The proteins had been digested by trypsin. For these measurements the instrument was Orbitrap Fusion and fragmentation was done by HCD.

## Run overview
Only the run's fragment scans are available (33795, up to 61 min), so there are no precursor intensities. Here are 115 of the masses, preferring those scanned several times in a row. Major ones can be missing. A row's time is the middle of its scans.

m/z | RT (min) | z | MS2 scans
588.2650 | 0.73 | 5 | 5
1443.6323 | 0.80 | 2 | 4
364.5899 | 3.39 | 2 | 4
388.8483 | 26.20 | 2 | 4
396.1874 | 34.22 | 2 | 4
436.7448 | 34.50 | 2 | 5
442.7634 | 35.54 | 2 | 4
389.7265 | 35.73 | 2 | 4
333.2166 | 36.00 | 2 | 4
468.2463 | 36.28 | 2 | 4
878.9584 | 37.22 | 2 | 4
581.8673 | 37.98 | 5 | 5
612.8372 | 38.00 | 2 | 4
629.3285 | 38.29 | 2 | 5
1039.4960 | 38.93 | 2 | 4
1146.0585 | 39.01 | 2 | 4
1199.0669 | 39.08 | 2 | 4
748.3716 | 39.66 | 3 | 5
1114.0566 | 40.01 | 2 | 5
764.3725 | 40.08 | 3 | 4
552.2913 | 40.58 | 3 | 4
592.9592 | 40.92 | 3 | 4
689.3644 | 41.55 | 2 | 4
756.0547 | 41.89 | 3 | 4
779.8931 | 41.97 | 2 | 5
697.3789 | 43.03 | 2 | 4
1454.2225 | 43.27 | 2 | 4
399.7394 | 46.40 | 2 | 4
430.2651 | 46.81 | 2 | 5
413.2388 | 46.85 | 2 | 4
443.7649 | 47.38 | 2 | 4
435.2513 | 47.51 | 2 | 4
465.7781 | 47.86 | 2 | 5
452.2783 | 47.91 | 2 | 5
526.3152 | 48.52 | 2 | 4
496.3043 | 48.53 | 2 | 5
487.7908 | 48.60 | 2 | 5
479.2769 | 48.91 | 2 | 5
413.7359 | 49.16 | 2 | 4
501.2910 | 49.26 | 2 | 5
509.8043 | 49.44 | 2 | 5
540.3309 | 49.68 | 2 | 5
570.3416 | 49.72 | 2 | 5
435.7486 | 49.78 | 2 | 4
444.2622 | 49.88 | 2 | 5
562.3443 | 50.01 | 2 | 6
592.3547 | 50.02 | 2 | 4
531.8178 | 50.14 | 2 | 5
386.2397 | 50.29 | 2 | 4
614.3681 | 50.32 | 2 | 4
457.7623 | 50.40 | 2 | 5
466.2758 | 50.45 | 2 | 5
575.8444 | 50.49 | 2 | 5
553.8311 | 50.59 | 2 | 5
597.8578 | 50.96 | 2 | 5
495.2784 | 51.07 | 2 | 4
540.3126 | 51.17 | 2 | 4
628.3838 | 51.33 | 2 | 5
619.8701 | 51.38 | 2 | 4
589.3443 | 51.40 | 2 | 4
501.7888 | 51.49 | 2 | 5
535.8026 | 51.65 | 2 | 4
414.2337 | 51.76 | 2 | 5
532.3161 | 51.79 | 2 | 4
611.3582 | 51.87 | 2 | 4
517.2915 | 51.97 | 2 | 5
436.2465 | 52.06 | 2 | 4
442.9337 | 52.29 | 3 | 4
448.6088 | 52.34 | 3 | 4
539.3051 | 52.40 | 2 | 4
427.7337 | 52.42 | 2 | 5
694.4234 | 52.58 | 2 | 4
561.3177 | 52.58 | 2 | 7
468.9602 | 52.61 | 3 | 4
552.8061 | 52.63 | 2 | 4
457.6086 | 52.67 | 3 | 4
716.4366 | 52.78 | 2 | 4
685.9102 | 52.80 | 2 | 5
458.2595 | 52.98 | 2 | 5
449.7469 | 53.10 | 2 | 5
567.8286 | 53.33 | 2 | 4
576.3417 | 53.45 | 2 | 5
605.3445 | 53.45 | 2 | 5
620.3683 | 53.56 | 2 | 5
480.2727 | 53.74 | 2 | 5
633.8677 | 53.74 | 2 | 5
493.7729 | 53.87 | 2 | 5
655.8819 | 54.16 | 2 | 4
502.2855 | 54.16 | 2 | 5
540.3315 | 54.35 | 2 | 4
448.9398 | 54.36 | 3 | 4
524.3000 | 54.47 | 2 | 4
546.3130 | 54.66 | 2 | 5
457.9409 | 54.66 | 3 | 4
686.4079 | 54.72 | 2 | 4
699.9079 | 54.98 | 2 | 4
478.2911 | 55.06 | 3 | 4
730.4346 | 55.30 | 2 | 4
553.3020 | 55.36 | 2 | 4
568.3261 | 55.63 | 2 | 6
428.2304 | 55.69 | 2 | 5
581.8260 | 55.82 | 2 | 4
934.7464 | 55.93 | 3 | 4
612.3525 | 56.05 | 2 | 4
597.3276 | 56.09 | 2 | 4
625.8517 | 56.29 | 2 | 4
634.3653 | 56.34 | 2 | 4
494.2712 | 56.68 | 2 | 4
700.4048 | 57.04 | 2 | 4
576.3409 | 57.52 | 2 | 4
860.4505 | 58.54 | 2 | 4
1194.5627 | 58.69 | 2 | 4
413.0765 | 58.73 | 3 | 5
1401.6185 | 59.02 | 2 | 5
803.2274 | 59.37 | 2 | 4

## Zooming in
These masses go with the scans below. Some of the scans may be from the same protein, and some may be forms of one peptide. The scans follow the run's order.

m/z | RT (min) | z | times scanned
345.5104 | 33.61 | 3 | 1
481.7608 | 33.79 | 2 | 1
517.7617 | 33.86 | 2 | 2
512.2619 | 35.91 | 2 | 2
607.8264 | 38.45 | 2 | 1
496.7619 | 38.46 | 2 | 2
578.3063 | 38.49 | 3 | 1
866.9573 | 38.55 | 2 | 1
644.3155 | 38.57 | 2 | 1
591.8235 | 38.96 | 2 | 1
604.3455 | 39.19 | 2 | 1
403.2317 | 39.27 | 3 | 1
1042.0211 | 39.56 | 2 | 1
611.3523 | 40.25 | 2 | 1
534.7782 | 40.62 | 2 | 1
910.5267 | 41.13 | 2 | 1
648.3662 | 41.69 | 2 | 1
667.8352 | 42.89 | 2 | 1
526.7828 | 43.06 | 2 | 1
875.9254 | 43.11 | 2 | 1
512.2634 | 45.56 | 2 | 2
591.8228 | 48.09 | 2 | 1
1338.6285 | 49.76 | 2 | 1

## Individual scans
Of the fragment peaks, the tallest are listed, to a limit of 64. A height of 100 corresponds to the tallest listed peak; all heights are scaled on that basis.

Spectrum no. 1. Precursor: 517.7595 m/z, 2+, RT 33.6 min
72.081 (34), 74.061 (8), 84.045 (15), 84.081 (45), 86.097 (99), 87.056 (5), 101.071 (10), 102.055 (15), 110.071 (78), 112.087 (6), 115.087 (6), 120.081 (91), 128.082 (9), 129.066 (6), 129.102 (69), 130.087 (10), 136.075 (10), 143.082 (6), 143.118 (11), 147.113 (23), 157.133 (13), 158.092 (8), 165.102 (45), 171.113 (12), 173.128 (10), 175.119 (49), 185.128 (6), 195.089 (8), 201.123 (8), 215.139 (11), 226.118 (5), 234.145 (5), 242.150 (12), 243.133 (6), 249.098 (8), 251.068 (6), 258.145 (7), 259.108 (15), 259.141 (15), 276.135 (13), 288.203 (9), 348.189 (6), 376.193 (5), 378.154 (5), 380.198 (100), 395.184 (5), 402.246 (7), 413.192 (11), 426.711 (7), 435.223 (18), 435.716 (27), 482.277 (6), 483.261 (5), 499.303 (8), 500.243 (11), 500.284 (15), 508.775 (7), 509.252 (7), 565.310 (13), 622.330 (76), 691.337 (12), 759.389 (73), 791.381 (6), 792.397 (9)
Proposed peptide: FQHGYNLR
Reliability: near certain, 99%
Identified fragments: 84.045 = immonium Q-NH3 | 86.097 = immonium L/I | 87.056 = immonium N | 101.071 = immonium Q | 110.071 = immonium H | 112.087 = immonium R-NH3 | 120.081 = immonium F | 136.075 = immonium Y | 158.092 = y1-NH3 | 175.119 = y1 | 195.089 = internal HG | 259.108 = b2-NH3 | 276.135 = b2 | 288.203 = y2 | 380.198 = y6(2+) | 395.184 = b3-H2O | 402.246 = y3 | 413.192 = b3 | 435.716 = y7-NH3(2+) | 509.252 = p-NH3(2+) | 565.310 = y4 | 622.330 = y5 | 759.389 = y6

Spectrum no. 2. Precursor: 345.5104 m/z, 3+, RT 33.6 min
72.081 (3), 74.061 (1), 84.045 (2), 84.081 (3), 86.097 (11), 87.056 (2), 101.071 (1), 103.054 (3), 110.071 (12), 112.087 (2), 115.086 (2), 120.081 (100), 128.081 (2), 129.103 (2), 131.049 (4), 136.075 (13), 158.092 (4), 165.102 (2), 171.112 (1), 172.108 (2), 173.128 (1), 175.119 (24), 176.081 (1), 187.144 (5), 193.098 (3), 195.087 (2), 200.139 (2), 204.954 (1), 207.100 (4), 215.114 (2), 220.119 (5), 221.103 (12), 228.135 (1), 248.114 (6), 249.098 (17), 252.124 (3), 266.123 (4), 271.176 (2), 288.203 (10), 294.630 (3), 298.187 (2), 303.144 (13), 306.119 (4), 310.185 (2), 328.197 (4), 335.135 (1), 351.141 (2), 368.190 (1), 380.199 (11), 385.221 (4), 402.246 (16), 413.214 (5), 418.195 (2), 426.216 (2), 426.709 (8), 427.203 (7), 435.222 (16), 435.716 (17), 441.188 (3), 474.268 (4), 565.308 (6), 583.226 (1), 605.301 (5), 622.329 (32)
Same neutral mass as scan 1, in a different charge state and at about the same time. The peaks in common include scan 1's y1, y2, y3, y4, y5 and y6(2+).
Proposed peptide: FQHGYNLR
Reliability: near certain, 99%
Identified fragments: 84.045 = immonium Q-NH3 | 86.097 = immonium L/I | 87.056 = immonium N | 101.071 = immonium Q | 110.071 = immonium H | 112.087 = immonium R-NH3 | 120.081 = immonium F | 136.075 = immonium Y | 158.092 = y1-NH3 | 175.119 = y1 | 195.087 = internal HG | 200.139 = internal NL-CO | 207.100 = b3(2+) | 228.135 = internal NL | 266.123 = internal QH | 271.176 = y2-NH3 | 288.203 = y2 | 335.135 = internal GYN | 380.199 = y6(2+) | 385.221 = y3-NH3 | 402.246 = y3 | 435.716 = y7-NH3(2+) | 565.308 = y4 | 605.301 = y5-NH3 | 622.329 = y5

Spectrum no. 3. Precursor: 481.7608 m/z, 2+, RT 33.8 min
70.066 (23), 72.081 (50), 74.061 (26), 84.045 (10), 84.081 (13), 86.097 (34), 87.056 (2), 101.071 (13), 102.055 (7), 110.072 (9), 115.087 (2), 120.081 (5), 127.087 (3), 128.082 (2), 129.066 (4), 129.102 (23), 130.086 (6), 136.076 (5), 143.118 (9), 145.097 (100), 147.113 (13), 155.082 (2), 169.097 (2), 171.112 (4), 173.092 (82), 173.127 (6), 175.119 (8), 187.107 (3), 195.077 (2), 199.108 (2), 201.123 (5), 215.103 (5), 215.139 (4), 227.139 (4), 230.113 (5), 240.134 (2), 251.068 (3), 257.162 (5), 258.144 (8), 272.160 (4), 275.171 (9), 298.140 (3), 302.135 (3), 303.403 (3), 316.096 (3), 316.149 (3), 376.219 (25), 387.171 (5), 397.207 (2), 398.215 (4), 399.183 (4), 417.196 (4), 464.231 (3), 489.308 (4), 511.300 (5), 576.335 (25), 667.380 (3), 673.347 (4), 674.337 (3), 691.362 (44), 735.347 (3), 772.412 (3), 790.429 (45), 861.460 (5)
Proposed peptide: TAVDSITQK
Reliability: near certain, 99%
Identified fragments: 72.081 = immonium V | 74.061 = a1 | 84.045 = immonium Q-NH3 | 84.081 = immonium K-NH3 | 86.097 = immonium L/I | 101.071 = immonium Q | 129.102 = y1-H2O | 130.086 = y1-NH3 | 143.118 = internal AV-CO | 145.097 = a2 | 147.113 = y1 | 155.082 = b2-H2O | 171.112 = internal AV | 173.092 = b2 | 173.127 = internal SI-CO | 187.107 = internal VD-CO | 201.123 = internal SI | 215.103 = internal VD | 215.139 = internal IT | 230.113 = internal TQ | 257.162 = y2-H2O | 258.144 = y2-NH3 | 272.160 = b3 | 275.171 = y2 | 298.140 = internal DSI-H2O | 302.135 = internal VDS | 316.149 = internal DSI | 376.219 = y3 | 417.196 = internal DSIT | 489.308 = y4 | 576.335 = y5 | 673.347 = y6-H2O | 674.337 = y6-NH3 | 691.362 = y6 | 772.412 = y7-H2O | 790.429 = y7 | 861.460 = y8

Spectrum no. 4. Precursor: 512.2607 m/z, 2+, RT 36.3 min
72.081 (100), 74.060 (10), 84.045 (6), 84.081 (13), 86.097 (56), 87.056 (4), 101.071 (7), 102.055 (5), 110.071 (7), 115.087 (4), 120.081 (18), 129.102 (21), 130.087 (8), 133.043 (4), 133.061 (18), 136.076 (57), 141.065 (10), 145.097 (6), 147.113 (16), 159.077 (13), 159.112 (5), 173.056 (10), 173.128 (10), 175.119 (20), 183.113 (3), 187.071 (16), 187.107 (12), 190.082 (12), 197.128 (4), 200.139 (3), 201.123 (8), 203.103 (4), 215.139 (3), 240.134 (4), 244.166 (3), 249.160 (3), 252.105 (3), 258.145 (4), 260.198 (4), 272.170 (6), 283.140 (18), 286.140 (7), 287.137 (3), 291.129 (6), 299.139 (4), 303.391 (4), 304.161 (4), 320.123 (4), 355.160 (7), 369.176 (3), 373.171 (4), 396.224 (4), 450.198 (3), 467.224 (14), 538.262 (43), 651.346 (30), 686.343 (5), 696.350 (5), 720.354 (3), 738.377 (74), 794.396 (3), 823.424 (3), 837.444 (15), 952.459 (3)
Proposed peptide: ADVSLAYER
Reliability: near certain, 99%
Identified fragments: 72.081 = immonium V | 84.045 = immonium E-H2O | 86.097 = immonium L/I | 102.055 = immonium E | 136.076 = immonium Y | 159.077 = a2 | 159.112 = internal VS-CO | 173.128 = internal SL-CO | 175.119 = y1 | 183.113 = internal SL-H2O | 187.071 = b2 | 187.107 = internal VS | 201.123 = internal SL | 258.145 = a3 | 286.140 = b3 | 287.137 = y2-NH3 | 304.161 = y2 | 355.160 = b4-H2O | 373.171 = b4 | 450.198 = y3-NH3 | 467.224 = y3 | 538.262 = y4 | 651.346 = y5 | 720.354 = b7 | 738.377 = y6 | 837.444 = y7

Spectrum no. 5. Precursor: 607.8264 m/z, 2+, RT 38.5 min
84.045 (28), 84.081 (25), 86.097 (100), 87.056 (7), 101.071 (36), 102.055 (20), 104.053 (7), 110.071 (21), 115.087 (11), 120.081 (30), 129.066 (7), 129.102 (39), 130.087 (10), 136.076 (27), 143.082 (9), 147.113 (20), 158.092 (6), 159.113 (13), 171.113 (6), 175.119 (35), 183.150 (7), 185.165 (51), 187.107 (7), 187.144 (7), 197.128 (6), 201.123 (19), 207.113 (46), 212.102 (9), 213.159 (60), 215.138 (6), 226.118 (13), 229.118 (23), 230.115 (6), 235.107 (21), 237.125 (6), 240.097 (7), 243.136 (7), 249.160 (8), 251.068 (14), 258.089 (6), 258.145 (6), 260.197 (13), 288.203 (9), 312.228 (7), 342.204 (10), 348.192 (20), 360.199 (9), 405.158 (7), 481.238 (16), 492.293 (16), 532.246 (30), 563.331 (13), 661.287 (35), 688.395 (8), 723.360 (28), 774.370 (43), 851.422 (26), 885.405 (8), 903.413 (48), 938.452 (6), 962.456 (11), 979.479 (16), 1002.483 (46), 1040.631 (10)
Proposed peptide: VLVELEGDNAR
Reliability: near certain, 99%
Identified fragments: 84.045 = immonium E-H2O | 86.097 = immonium L/I | 87.056 = immonium N | 102.055 = immonium E | 158.092 = y1-NH3 | 175.119 = y1 | 185.165 = a2 | 213.159 = b2 | 312.228 = b3 | 342.204 = internal LVE | 360.199 = y3 | 532.246 = y5 | 661.287 = y6 | 774.370 = y7 | 885.405 = y8-H2O | 903.413 = y8 | 1002.483 = y9

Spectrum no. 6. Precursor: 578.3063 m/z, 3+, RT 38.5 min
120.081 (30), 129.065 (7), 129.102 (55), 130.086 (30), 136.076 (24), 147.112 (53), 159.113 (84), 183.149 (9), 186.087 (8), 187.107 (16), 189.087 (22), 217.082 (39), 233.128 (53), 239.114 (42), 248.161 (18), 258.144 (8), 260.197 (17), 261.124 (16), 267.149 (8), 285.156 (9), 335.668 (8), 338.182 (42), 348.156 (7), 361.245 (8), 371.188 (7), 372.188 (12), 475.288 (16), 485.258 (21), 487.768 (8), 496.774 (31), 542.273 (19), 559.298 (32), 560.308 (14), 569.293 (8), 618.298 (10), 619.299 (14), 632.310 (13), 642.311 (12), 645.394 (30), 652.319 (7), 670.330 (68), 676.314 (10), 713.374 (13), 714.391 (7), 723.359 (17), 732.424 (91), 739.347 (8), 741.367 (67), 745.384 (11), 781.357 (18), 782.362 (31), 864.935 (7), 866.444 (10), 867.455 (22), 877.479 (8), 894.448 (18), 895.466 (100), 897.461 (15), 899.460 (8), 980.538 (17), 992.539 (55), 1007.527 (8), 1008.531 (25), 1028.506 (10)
Proposed peptide: THVFGQAPYSGINITK
Reliability: near certain, 99%
Identified fragments: 120.081 = immonium F | 129.102 = y1-H2O | 130.086 = y1-NH3 | 136.076 = immonium Y | 147.112 = y1 | 186.087 = internal GQ | 233.128 = internal PY-CO | 239.114 = b2 | 248.161 = y2 | 258.144 = internal SGI | 261.124 = internal PY | 285.156 = internal GIN | 335.668 = b6(2+) | 338.182 = b3 | 348.156 = internal PYS | 361.245 = y3 | 371.188 = b7(2+) | 372.188 = internal SGIN | 475.288 = y4 | 487.768 = y9-H2O(2+) | 496.774 = y9(2+) | 542.273 = b5 | 645.394 = y6 | 652.319 = b6-H2O | 670.330 = b6 | 713.374 = a7 | 723.359 = b7-H2O | 732.424 = y7 | 741.367 = b7 | 877.479 = y8-H2O | 992.539 = y9

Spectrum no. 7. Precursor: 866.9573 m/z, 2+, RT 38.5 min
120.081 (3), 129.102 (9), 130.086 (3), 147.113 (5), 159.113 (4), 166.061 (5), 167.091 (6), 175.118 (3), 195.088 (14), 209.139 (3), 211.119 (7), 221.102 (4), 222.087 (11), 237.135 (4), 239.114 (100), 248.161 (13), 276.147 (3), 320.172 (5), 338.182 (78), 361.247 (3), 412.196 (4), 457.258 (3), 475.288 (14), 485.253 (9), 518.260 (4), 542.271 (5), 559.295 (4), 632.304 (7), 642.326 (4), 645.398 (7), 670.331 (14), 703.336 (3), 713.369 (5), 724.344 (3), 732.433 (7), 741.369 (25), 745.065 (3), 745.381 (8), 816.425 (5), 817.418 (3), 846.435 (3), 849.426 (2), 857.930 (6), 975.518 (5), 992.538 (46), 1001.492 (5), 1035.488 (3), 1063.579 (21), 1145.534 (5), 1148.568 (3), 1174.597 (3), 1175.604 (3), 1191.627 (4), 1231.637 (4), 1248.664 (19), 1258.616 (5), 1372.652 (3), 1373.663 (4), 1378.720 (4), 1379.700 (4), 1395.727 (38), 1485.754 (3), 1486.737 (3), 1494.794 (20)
Same neutral mass as scan 6, in a different charge state and at about the same time. Recurring here: scan 6's b7, y1, y2, y3, y4, y6, y7 and y9.
Proposed peptide: THVFGQAPYSGINITK
Reliability: near certain, 99%
Identified fragments: 120.081 = immonium F | 129.102 = y1-H2O | 130.086 = y1-NH3 | 147.113 = y1 | 209.139 = internal HV-CO | 211.119 = a2 | 221.102 = b2-H2O | 237.135 = internal HV | 239.114 = b2 | 248.161 = y2 | 320.172 = b3-H2O | 338.182 = b3 | 361.247 = y3 | 457.258 = a4 | 475.288 = y4 | 485.253 = b4 | 518.260 = internal PYSGI | 542.271 = b5 | 632.304 = internal PYSGIN | 645.398 = y6 | 670.331 = b6 | 713.369 = a7 | 724.344 = b7-NH3 | 732.433 = y7 | 741.369 = b7 | 816.425 = y15(2+) | 975.518 = y9-NH3 | 992.538 = y9 | 1001.492 = b9 | 1063.579 = y10 | 1145.534 = b11 | 1174.597 = y11-NH3 | 1175.604 = y11-NH3 M+1 | 1191.627 = y11 | 1231.637 = y12-NH3 | 1248.664 = y12 | 1258.616 = b12 | 1372.652 = b13 | 1373.663 = b13 M+1 | 1378.720 = y13-NH3 | 1395.727 = y13 | 1485.754 = b14 | 1494.794 = y14

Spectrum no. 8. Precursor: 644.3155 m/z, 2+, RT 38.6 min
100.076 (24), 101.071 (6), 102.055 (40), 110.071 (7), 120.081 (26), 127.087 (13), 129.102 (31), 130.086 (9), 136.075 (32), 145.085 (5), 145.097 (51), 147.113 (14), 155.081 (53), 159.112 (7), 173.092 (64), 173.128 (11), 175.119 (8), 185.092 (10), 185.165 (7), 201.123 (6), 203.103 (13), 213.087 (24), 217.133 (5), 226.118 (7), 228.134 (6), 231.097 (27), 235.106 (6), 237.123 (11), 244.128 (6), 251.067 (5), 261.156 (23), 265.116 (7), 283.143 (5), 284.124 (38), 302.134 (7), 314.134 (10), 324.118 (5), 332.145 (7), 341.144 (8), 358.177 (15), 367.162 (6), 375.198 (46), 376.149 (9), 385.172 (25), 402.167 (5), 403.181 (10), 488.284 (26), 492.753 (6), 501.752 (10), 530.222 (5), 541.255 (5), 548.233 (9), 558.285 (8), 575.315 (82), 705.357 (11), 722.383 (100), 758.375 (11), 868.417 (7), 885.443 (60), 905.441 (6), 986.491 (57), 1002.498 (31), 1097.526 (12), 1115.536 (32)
Proposed peptide: ATETYFSLNNK
Reliability: near certain, 99%
Identified fragments: 102.055 = immonium E | 120.081 = immonium F | 129.102 = y1-H2O | 130.086 = y1-NH3 | 136.075 = immonium Y | 145.097 = a2 | 147.113 = y1 | 155.081 = b2-H2O | 173.092 = b2 | 173.128 = internal SL-CO | 201.123 = internal SL | 203.103 = internal TE-CO | 213.087 = internal TE-H2O | 228.134 = internal LN | 231.097 = internal TE | 235.106 = internal FS | 237.123 = internal TY-CO | 244.128 = y2-NH3 | 261.156 = y2 | 265.116 = internal TY | 284.124 = b3-H2O | 302.134 = b3 | 314.134 = internal TET-H2O | 332.145 = internal TET | 358.177 = y3-NH3 | 375.198 = y3 | 385.172 = b4-H2O | 403.181 = b4 | 488.284 = y4 | 548.233 = b5-H2O | 558.285 = y5-NH3 | 575.315 = y5 | 705.357 = y6-NH3 | 722.383 = y6 | 868.417 = y7-NH3 | 885.443 = y7 | 986.491 = y8 | 1097.526 = y9-H2O | 1115.536 = y9

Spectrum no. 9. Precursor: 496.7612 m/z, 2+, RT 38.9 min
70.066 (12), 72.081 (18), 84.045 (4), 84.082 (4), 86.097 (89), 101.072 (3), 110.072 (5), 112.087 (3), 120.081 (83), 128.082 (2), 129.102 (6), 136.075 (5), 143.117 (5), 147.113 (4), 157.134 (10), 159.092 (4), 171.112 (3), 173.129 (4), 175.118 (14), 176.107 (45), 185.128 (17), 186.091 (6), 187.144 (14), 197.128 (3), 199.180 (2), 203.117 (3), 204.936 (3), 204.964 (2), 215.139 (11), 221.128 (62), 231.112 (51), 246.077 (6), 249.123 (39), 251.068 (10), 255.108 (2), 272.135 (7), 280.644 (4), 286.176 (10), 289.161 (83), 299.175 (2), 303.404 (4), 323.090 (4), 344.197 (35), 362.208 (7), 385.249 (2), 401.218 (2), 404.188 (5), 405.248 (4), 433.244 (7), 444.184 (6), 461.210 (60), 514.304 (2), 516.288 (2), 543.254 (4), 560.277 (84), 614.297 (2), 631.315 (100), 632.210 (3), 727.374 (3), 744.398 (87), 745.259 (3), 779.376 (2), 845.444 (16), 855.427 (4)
Proposed peptide: FTLAVGDNR
Reliability: near certain, 99%
Identified fragments: 72.081 = immonium V | 86.097 = immonium L/I | 112.087 = immonium R-NH3 | 120.081 = immonium F | 143.117 = internal AV-CO | 157.134 = internal LA-CO | 171.112 = internal AV | 175.118 = y1 | 185.128 = internal LA | 187.144 = internal TL-CO | 197.128 = internal TL-H2O | 215.139 = internal TL | 221.128 = a2 | 249.123 = b2 | 272.135 = y2-NH3 | 280.644 = y5(2+) | 286.176 = internal TLA | 289.161 = y2 | 344.197 = b3-H2O | 362.208 = b3 | 404.188 = y3 | 405.248 = a4 | 433.244 = b4 | 444.184 = y4-NH3 | 461.210 = y4 | 514.304 = b5-H2O | 543.254 = y5-NH3 | 560.277 = y5 | 631.315 = y6 | 727.374 = y7-NH3 | 744.398 = y7 | 845.444 = y8

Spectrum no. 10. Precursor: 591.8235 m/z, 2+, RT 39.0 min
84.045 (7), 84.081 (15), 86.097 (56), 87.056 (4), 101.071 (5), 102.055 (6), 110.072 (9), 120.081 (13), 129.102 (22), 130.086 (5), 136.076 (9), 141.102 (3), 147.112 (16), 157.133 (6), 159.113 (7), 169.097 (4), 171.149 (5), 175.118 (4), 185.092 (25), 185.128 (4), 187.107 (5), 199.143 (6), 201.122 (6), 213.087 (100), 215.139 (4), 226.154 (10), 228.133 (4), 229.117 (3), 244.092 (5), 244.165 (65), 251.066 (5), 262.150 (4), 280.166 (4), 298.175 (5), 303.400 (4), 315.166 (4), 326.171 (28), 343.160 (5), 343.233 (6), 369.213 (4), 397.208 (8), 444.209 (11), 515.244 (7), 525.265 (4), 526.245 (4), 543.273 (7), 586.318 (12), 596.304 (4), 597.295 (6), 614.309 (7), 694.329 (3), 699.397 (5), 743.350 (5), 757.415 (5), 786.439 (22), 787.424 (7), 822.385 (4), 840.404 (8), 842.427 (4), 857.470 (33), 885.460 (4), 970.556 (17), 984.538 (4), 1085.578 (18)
Proposed peptide: PDIASLNEVPK
Reliability: near certain, 99%
Identified fragments: 84.045 = immonium E-H2O | 84.081 = immonium K-NH3 | 86.097 = immonium L/I | 87.056 = immonium N | 102.055 = immonium E | 129.102 = y1-H2O | 130.086 = y1-NH3 | 147.112 = y1 | 157.133 = internal IA-CO | 185.092 = a2 | 185.128 = internal IA | 201.122 = internal SL | 213.087 = b2 | 226.154 = y2-H2O | 228.133 = internal LN | 229.117 = internal DI | 244.092 = internal NE | 244.165 = y2 | 298.175 = a3 | 315.166 = internal SLN | 326.171 = b3 | 343.160 = internal NEV | 343.233 = y3 | 369.213 = a4 | 397.208 = b4 | 444.209 = internal SLNE | 586.318 = y5 | 699.397 = y6 | 786.439 = y7 | 840.404 = b8 | 857.470 = y8 | 970.556 = y9 | 1085.578 = y10

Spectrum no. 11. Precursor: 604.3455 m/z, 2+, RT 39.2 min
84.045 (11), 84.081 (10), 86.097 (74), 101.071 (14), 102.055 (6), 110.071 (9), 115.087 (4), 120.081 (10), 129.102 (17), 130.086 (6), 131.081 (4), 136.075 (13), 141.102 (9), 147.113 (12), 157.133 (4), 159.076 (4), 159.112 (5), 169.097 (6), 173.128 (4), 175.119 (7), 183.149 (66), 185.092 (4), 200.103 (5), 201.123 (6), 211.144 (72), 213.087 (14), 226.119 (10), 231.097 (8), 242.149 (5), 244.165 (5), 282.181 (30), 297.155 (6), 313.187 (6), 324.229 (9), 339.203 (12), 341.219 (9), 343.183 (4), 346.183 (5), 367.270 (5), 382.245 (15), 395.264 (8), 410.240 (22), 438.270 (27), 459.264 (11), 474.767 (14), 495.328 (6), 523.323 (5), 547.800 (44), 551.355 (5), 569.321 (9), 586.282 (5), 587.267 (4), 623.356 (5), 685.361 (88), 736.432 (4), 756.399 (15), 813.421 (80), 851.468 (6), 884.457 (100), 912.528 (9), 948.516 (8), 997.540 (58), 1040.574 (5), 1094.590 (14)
Proposed peptide: IPLAGAPEIGNR
Reliability: near certain, 99%
Identified fragments: 84.045 = immonium E-H2O | 86.097 = immonium L/I | 102.055 = immonium E | 141.102 = internal AP-CO | 169.097 = internal AP | 175.119 = y1 | 183.149 = a2 | 200.103 = internal AGA | 211.144 = b2 | 226.119 = internal GAP | 242.149 = internal LAG | 282.181 = internal PLA | 297.155 = internal AGAP | 313.187 = internal LAGA | 324.229 = b3 | 339.203 = internal PLAG | 343.183 = y6(2+) | 346.183 = y3 | 367.270 = a4 | 395.264 = b4 | 410.240 = internal PLAGA | 459.264 = y4 | 495.328 = a6 | 523.323 = b6 | 547.800 = y11(2+) | 685.361 = y6 | 756.399 = y7 | 813.421 = y8 | 884.457 = y9 | 997.540 = y10 | 1094.590 = y11

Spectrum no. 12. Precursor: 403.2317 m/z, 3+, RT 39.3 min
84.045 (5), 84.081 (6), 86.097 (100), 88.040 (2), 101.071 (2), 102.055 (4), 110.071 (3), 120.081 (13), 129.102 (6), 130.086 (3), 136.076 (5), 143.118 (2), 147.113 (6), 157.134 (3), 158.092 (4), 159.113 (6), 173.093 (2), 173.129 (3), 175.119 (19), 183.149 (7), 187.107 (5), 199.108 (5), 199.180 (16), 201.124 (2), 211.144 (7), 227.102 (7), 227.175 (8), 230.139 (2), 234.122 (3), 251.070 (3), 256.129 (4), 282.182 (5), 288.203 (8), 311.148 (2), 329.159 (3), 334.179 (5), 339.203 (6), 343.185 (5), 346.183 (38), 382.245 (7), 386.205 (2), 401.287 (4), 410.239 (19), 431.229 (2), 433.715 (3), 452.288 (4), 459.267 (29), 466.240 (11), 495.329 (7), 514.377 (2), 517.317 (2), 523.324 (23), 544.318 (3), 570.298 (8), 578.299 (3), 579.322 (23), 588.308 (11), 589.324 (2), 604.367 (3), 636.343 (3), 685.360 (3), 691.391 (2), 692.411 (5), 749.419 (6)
The same neutral mass as scan 11, in a different charge state and at about the same time. Shared peaks include scan 11's b2, b6, y1, y3, y4, y6 and y6(2+).
Proposed peptide: IPLAGAPEIGNR
Reliability: near certain, 99%
Identified fragments: 84.045 = immonium E-H2O | 86.097 = immonium L/I | 102.055 = immonium E | 158.092 = y1-NH3 | 175.119 = y1 | 183.149 = a2 | 199.108 = internal PE-CO | 211.144 = b2 | 227.102 = internal PE | 230.139 = y4(2+) | 282.182 = internal PLA | 329.159 = y3-NH3 | 334.179 = y6-H2O(2+) | 339.203 = internal PLAG | 343.185 = y6(2+) | 346.183 = y3 | 410.239 = internal PLAGA | 452.288 = b5 | 459.267 = y4 | 495.329 = a6 | 523.324 = b6 | 570.298 = y5-H2O | 588.308 = y5 | 685.360 = y6 | 749.419 = b8

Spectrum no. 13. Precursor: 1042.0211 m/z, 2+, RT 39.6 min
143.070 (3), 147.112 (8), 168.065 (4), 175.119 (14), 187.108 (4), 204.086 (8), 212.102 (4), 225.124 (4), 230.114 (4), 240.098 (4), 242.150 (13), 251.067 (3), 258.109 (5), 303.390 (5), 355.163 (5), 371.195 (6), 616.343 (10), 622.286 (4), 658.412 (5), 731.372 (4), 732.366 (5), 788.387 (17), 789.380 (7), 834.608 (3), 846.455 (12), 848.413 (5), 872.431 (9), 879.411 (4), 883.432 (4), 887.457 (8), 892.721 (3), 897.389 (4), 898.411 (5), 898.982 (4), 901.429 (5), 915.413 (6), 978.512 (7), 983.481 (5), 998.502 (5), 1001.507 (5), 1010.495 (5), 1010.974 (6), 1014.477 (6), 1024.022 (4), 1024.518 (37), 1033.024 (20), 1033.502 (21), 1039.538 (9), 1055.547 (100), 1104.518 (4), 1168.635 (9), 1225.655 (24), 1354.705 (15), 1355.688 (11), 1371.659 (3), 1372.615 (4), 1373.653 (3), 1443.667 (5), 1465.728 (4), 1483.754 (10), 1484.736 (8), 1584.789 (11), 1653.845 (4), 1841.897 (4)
Proposed peptide: LQEQTEEGLPAVGDEQLAR
Reliability: near certain, 99%
Identified fragments: 175.119 = y1 | 212.102 = internal QT-H2O | 225.124 = b2-NH3 | 230.114 = internal QT | 240.098 = internal QE-H2O | 242.150 = b2 | 258.109 = internal QE | 371.195 = b3 | 616.343 = y5 | 731.372 = y6 | 788.387 = y7 | 848.413 = y16-NH3(2+) | 887.457 = y8 | 897.389 = b8-H2O | 915.413 = b8 | 1010.495 = b9-H2O | 1033.024 = p-H2O(2+) | 1033.502 = p-NH3(2+) | 1055.547 = y10 | 1168.635 = y11 | 1225.655 = y12 | 1354.705 = y13 | 1465.728 = y14-H2O | 1483.754 = y14 | 1584.789 = y15 | 1841.897 = y17

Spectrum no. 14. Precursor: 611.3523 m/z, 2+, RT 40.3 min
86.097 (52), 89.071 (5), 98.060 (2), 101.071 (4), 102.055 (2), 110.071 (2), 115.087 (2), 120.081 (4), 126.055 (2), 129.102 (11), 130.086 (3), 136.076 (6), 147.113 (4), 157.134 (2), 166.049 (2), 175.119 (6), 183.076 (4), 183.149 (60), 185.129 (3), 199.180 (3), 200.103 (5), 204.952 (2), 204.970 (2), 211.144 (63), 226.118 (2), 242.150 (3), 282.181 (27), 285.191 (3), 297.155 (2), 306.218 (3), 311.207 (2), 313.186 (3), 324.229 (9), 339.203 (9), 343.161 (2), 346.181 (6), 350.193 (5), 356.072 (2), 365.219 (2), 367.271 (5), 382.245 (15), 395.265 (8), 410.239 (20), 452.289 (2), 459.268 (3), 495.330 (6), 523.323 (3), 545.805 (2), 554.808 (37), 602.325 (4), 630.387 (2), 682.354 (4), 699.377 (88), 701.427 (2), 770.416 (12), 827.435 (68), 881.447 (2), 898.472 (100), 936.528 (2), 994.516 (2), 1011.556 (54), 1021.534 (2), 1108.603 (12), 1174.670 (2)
Against scan 11, the neutral mass is about 14.01 Da heavier. The peaks in common include that scan's b2, b3, b4, b6, y1, y3 and y4. Moved by the same mass, divided by the ion's charge: that scan's y6 to 699.377, y6(2+) to 350.193, y7 to 770.416, y8 to 827.435, y9 to 898.472.
Proposed peptide: IPLAGAPE[Methyl]IGNR
Reliability: very likely, 90%
Identified fragments: 86.097 = immonium L/I | 157.134 = internal LA-CO | 175.119 = y1 | 183.149 = a2 | 185.129 = internal LA | 200.103 = internal AGA | 211.144 = b2 | 226.118 = internal GAP | 242.150 = internal LAG | 282.181 = internal PLA | 297.155 = internal AGAP | 306.218 = b3-H2O | 313.186 = internal LAGA | 324.229 = b3 | 339.203 = internal PLAG | 346.181 = y3 | 350.193 = y6(2+) | 367.271 = a4 | 395.265 = b4 | 410.239 = internal PLAGA | 452.289 = b5 | 459.268 = y4 | 495.330 = a6 | 523.323 = b6 | 545.805 = y11-H2O(2+) | 554.808 = y11(2+) | 602.325 = y5 | 682.354 = y6-NH3 | 699.377 = y6 | 770.416 = y7 | 827.435 = y8 | 881.447 = y9-NH3 | 898.472 = y9 | 1011.556 = y10 | 1108.603 = y11

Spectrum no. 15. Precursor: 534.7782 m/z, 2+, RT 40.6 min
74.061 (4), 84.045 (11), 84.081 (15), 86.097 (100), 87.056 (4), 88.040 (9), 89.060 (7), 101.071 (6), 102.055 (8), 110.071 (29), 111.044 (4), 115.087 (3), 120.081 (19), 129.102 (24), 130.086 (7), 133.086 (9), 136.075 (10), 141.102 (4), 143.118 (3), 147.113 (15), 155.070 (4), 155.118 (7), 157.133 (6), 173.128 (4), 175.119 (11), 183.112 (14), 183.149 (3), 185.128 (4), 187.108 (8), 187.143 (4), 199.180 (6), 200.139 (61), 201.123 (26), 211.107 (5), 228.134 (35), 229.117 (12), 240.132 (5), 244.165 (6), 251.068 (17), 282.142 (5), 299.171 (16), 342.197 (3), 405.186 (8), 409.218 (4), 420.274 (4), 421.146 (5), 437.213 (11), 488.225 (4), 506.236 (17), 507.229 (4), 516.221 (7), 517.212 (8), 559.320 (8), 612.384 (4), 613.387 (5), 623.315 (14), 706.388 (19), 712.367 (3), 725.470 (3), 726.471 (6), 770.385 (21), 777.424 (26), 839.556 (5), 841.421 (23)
Proposed peptide: NLAFSLM[Oxidation]TR
Reliability: near certain, 98%
Identified fragments: 74.061 = immonium T | 86.097 = immonium L/I | 87.056 = a1 | 120.081 = immonium F | 157.133 = internal LA-CO | 173.128 = internal SL-CO | 175.119 = y1 | 183.112 = internal SL-H2O | 185.128 = internal LA | 200.139 = a2 | 201.123 = internal SL | 211.107 = b2-NH3 | 228.134 = b2 | 282.142 = b3-NH3 | 299.171 = b3 | 559.320 = y5-CH4SO | 623.315 = y5 | 706.388 = y6-CH4SO | 770.385 = y6 | 777.424 = y7-CH4SO | 841.421 = y7

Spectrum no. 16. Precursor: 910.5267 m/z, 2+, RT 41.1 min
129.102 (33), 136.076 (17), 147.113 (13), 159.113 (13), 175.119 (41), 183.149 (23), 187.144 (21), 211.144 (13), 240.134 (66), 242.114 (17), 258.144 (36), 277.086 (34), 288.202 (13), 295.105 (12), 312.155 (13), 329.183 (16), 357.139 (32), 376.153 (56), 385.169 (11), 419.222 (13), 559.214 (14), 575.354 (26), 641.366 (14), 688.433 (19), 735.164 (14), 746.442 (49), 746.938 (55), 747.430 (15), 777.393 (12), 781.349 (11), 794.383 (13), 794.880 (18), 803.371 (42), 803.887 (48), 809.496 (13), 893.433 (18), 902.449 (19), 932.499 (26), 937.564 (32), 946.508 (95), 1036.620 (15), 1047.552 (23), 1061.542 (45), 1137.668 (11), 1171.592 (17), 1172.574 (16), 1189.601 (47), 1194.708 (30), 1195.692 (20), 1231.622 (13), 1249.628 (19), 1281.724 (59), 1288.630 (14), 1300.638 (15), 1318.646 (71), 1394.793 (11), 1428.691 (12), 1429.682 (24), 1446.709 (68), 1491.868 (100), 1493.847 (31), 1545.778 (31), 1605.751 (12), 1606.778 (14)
Proposed peptide: GSLAPISGTVQSAHLIIR
Reliability: near certain, 99%
Identified fragments: 175.119 = y1 | 240.134 = b3-H2O | 258.144 = b3 | 288.202 = y2 | 329.183 = b4 | 641.366 = y12(2+) | 746.442 = y14(2+) | 746.938 = y14(2+) M+1 | 809.496 = y7 | 937.564 = y8 | 1036.620 = y9 | 1137.668 = y10 | 1194.708 = y11 | 1281.724 = y12 | 1394.793 = y13 | 1491.868 = y14

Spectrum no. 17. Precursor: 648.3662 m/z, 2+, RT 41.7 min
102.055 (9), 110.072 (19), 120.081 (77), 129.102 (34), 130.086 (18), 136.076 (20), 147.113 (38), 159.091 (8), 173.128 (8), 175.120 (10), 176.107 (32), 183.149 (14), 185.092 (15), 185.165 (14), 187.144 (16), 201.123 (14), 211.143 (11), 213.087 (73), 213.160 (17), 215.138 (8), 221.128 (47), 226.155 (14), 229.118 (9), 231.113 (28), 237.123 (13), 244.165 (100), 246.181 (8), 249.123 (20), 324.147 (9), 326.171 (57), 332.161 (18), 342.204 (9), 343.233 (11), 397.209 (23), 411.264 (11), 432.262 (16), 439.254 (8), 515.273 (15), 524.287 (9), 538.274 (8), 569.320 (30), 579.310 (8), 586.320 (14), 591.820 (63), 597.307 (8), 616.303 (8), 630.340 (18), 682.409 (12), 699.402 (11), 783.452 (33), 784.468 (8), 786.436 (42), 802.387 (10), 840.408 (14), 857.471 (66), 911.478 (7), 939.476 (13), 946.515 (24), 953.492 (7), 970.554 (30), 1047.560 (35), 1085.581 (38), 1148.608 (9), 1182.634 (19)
Relative to scan 10, this peptide measures about 113.09 Da heavier. The peaks in common include that scan's y2, y3, y5, y6, y7, y8, y9 and y10. Moved by the same mass: scan 10's b2 to 326.171 (b3 here), b3 to 439.254 (b4 here), b8 to 953.492 (b9 here).
Proposed peptide: IPDIASLNEVPK
Reliability: near certain, 99%
Identified fragments: 102.055 = immonium E | 129.102 = y1-H2O | 130.086 = y1-NH3 | 147.113 = y1 | 183.149 = a2 | 211.143 = b2 | 226.155 = y2-H2O | 244.165 = y2 | 326.171 = b3 | 343.233 = y3 | 397.209 = internal PDIA | 439.254 = b4 | 579.310 = b6-H2O | 586.320 = y5 | 591.820 = y11(2+) | 699.402 = y6 | 786.436 = y7 | 857.471 = y8 | 953.492 = b9 | 970.554 = y9 | 1085.581 = y10 | 1182.634 = y11

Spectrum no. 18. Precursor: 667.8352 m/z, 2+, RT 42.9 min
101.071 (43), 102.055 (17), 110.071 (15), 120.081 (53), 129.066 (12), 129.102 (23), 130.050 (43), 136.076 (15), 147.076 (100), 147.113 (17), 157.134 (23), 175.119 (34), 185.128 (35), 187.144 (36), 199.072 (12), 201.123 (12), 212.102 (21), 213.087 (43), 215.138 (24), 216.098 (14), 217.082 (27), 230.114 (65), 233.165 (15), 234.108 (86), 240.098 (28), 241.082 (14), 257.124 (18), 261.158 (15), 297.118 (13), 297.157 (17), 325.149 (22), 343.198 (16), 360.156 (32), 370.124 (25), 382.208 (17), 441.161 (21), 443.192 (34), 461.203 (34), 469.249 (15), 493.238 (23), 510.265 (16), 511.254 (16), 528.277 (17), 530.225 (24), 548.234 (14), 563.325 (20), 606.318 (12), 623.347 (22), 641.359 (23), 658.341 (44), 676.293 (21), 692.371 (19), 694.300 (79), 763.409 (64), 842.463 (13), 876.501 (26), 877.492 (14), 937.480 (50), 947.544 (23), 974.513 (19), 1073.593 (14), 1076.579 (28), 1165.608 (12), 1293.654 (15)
Proposed peptide: TLQQGLPDFTSQ
Reliability: near certain, 99%
Identified fragments: 101.071 = immonium Q | 120.081 = immonium F | 129.066 = y1-H2O | 130.050 = y1-NH3 | 147.076 = y1 | 187.144 = a2 | 215.138 = b2 | 216.098 = y2-H2O | 217.082 = y2-NH3 | 234.108 = y2 | 343.198 = b3 | 360.156 = internal PDF | 461.203 = internal PDFT | 510.265 = b5-H2O | 511.254 = b5-NH3 | 528.277 = b5 | 548.234 = internal PDFTS | 623.347 = b6-H2O | 641.359 = b6 | 676.293 = y6-H2O | 694.300 = y6

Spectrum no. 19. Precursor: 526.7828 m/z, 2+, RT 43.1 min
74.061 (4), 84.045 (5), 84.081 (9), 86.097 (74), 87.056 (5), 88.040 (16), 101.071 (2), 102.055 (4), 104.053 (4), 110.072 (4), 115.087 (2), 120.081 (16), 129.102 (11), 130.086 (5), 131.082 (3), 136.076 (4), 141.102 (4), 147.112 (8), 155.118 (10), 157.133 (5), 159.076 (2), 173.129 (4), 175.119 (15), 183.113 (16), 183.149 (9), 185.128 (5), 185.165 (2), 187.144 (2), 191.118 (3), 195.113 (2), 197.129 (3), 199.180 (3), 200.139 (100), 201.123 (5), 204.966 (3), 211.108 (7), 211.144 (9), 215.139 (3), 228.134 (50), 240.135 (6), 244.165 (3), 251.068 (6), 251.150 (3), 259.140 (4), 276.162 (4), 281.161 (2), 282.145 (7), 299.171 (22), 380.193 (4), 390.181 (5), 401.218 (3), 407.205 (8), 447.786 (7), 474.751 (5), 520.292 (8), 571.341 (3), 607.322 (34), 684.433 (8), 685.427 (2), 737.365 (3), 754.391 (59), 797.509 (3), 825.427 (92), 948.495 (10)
Against scan 15, this peptide measures about 15.99 Da lighter. The peaks in common include scan 15's b2, b3 and y1. Shifted by that mass: that scan's y5 to 607.322, y6 to 754.391, y7 to 825.427.
Proposed peptide: NLAFSLMTR
Reliability: near certain, 99%
Identified fragments: 74.061 = immonium T | 86.097 = immonium L/I | 87.056 = a1 | 104.053 = immonium M | 120.081 = immonium F | 157.133 = internal LA-CO | 173.129 = internal SL-CO | 175.119 = y1 | 183.113 = internal SL-H2O | 185.128 = internal LA | 200.139 = a2 | 201.123 = internal SL | 211.108 = b2-NH3 | 228.134 = b2 | 259.140 = y2-NH3 | 281.161 = b3-H2O | 282.145 = b3-NH3 | 299.171 = b3 | 390.181 = y3-NH3 | 407.205 = y3 | 520.292 = y4 | 607.322 = y5 | 737.365 = y6-NH3 | 754.391 = y6 | 825.427 = y7

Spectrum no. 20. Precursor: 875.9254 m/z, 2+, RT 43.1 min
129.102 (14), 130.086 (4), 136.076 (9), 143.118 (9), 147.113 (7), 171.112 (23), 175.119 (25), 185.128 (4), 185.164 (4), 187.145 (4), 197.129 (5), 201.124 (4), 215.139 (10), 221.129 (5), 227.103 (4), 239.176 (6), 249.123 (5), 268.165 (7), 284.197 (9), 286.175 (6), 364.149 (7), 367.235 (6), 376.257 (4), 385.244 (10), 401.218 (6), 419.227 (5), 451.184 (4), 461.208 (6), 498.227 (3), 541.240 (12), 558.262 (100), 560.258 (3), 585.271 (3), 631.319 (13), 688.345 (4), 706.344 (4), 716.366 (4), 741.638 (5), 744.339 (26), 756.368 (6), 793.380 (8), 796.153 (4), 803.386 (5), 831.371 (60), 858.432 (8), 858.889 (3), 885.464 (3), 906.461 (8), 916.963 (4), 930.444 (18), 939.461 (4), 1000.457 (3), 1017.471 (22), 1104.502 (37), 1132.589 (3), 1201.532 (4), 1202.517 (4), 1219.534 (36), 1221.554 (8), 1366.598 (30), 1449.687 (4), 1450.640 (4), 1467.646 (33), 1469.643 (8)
Proposed peptide: VAITFDSSVSWPGNDR
Reliability: near certain, 99%
Identified fragments: 143.118 = a2 | 171.112 = b2 | 175.119 = y1 | 185.128 = internal AI | 187.145 = internal IT-CO | 197.129 = internal IT-H2O | 215.139 = internal IT | 221.129 = internal TF-CO | 249.123 = internal TF | 268.165 = internal AIT-H2O | 284.197 = b3 | 286.175 = internal AIT | 364.149 = internal TFD | 367.235 = b4-H2O | 385.244 = b4 | 451.184 = internal TFDS | 461.208 = y4 | 541.240 = y5-NH3 | 558.262 = y5 | 716.366 = b7-H2O | 744.339 = y6 | 803.386 = b8-H2O | 831.371 = y7 | 930.444 = y8 | 1017.471 = y9 | 1104.502 = y10 | 1219.534 = y11 | 1366.598 = y12 | 1467.646 = y13

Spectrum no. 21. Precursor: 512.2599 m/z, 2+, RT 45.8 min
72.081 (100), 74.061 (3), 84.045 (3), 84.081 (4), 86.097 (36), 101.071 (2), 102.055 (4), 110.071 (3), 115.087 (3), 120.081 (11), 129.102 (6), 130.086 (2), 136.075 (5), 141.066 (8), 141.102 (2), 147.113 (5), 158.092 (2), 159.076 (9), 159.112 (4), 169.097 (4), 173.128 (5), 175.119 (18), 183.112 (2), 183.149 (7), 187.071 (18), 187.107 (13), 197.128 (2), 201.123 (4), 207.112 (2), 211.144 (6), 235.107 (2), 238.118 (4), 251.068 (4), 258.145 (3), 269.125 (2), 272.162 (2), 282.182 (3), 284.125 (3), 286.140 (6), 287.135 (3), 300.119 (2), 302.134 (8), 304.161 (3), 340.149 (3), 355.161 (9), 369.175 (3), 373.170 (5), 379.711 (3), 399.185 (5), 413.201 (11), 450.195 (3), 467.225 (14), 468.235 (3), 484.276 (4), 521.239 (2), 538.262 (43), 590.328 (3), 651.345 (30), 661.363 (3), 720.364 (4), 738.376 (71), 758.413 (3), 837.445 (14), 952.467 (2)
The same precursor as scan 4, but 9 min later. Shared peaks include scan 4's b4, y1, y2, y3, y4, y5, y6 and y7.
Proposed peptide: ADVSLAYER
Reliability: near certain, 99%
Identified fragments: 72.081 = immonium V | 84.045 = immonium E-H2O | 86.097 = immonium L/I | 102.055 = immonium E | 136.075 = immonium Y | 158.092 = y1-NH3 | 159.076 = a2 | 159.112 = internal VS-CO | 169.097 = internal VS-H2O | 173.128 = internal SL-CO | 175.119 = y1 | 183.112 = internal SL-H2O | 187.071 = b2 | 187.107 = internal VS | 201.123 = internal SL | 207.112 = internal AY-CO | 235.107 = internal AY | 258.145 = a3 | 272.162 = internal SLA | 284.125 = internal DVS-H2O | 286.140 = b3 | 287.135 = y2-NH3 | 302.134 = internal DVS | 304.161 = y2 | 355.161 = b4-H2O | 373.170 = b4 | 450.195 = y3-NH3 | 467.225 = y3 | 521.239 = y4-NH3 | 538.262 = y4 | 651.345 = y5 | 738.376 = y6 | 837.445 = y7 | 952.467 = y8

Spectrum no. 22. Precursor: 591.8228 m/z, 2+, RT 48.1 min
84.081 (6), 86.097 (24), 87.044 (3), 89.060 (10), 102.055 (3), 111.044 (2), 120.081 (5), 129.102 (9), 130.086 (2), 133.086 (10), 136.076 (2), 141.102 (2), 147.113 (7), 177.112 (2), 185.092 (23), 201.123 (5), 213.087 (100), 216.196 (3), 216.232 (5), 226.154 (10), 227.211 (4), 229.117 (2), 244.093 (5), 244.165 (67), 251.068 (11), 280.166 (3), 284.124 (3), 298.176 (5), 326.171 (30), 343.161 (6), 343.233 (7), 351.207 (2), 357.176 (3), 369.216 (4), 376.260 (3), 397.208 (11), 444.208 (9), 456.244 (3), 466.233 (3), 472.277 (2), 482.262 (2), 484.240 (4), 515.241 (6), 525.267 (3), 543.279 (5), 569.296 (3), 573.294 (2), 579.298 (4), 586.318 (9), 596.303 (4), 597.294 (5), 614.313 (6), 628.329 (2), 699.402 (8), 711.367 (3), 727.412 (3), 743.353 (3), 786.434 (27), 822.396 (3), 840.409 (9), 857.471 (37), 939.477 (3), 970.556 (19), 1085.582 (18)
Same precursor as scan 10, but 9 min later. The peaks in common include that scan's y2, y3, y5, y6, y7, y8, y9 and y10.
Proposed peptide: PDIASLNEVPK
Reliability: near certain, 99%
Identified fragments: 84.081 = immonium K-NH3 | 86.097 = immonium L/I | 102.055 = immonium E | 129.102 = y1-H2O | 130.086 = y1-NH3 | 147.113 = y1 | 185.092 = a2 | 201.123 = internal SL | 213.087 = b2 | 226.154 = y2-H2O | 229.117 = internal DI | 244.093 = internal NE | 244.165 = y2 | 298.176 = a3 | 326.171 = b3 | 343.161 = internal NEV | 343.233 = y3 | 357.176 = internal LNE | 369.216 = a4 | 397.208 = b4 | 444.208 = internal SLNE | 456.244 = a5 | 466.233 = b5-H2O | 472.277 = y4 | 484.240 = b5 | 569.296 = y5-NH3 | 586.318 = y5 | 699.402 = y6 | 711.367 = b7 | 786.434 = y7 | 822.396 = b8-H2O | 840.409 = b8 | 857.471 = y8 | 939.477 = b9 | 970.556 = y9 | 1085.582 = y10

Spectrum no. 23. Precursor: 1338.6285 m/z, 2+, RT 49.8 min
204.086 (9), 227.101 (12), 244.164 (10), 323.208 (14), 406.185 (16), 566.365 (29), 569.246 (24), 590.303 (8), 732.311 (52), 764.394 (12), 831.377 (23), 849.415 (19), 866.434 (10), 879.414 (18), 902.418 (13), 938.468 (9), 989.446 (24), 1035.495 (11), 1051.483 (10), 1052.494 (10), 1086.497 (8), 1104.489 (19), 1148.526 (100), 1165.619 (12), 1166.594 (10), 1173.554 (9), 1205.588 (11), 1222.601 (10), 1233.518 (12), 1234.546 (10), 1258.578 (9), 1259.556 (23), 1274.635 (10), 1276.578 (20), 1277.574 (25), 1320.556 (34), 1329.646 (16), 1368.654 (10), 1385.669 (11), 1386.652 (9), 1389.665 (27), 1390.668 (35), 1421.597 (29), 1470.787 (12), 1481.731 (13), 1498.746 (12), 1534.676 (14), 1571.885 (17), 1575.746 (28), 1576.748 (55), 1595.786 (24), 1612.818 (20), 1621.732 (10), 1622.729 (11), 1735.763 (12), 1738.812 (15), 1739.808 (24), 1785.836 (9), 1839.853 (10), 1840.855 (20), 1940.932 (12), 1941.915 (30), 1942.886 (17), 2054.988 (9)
Proposed peptide: YSIEQ[Deamidated]LTTYWLQPGDDFEEAIR as its M+1 isotope
Reliability: toss-up, 45%
Could also be: YSIEQLTTYWLQPGDDFEEAIR as its M+2 isotope (toss-up, 45%)
The 1 Da shift has two readings: isotope or deamidation.
Identified fragments (best match): 764.394 = y6 | 879.414 = y7 | 1051.483 = y9 | 1052.494 = y9 M+1 | 1148.526 = y10 | 1258.578 = y11-H2O | 1259.556 = y11-NH3 | 1276.578 = y11 | 1277.574 = y11 M+1 | 1389.665 = y12 | 1390.668 = y12 M+1 | 1575.746 = y13 | 1576.748 = y13 M+1 | 1738.812 = y14 | 1739.808 = y14 M+1 | 1839.853 = y15 | 1840.855 = y15 M+1

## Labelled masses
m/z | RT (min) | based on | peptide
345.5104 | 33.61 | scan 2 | FQHGYNLR
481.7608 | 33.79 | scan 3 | TAVDSITQK
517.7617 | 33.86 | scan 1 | FQHGYNLR
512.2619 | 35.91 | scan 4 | ADVSLAYER
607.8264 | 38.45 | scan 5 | VLVELEGDNAR
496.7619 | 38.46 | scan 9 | FTLAVGDNR
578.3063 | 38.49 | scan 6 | THVFGQAPYSGINITK
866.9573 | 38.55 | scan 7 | THVFGQAPYSGINITK
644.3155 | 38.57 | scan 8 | ATETYFSLNNK
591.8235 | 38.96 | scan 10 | PDIASLNEVPK
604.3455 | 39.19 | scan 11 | IPLAGAPEIGNR
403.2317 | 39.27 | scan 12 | IPLAGAPEIGNR
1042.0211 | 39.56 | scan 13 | LQEQTEEGLPAVGDEQLAR
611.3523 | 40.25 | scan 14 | IPLAGAPE[Methyl]IGNR
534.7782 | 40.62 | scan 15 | NLAFSLM[Oxidation]TR
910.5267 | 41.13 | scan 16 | GSLAPISGTVQSAHLIIR
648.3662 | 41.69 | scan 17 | IPDIASLNEVPK
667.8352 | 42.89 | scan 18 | TLQQGLPDFTSQ
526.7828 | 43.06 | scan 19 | NLAFSLMTR
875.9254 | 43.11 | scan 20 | VAITFDSSVSWPGNDR
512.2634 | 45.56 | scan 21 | ADVSLAYER
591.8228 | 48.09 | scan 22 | PDIASLNEVPK
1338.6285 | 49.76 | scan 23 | YSIEQ[Deamidated]LTTYWLQPGDDFEEAIR as its M+1 isotope (uncertain)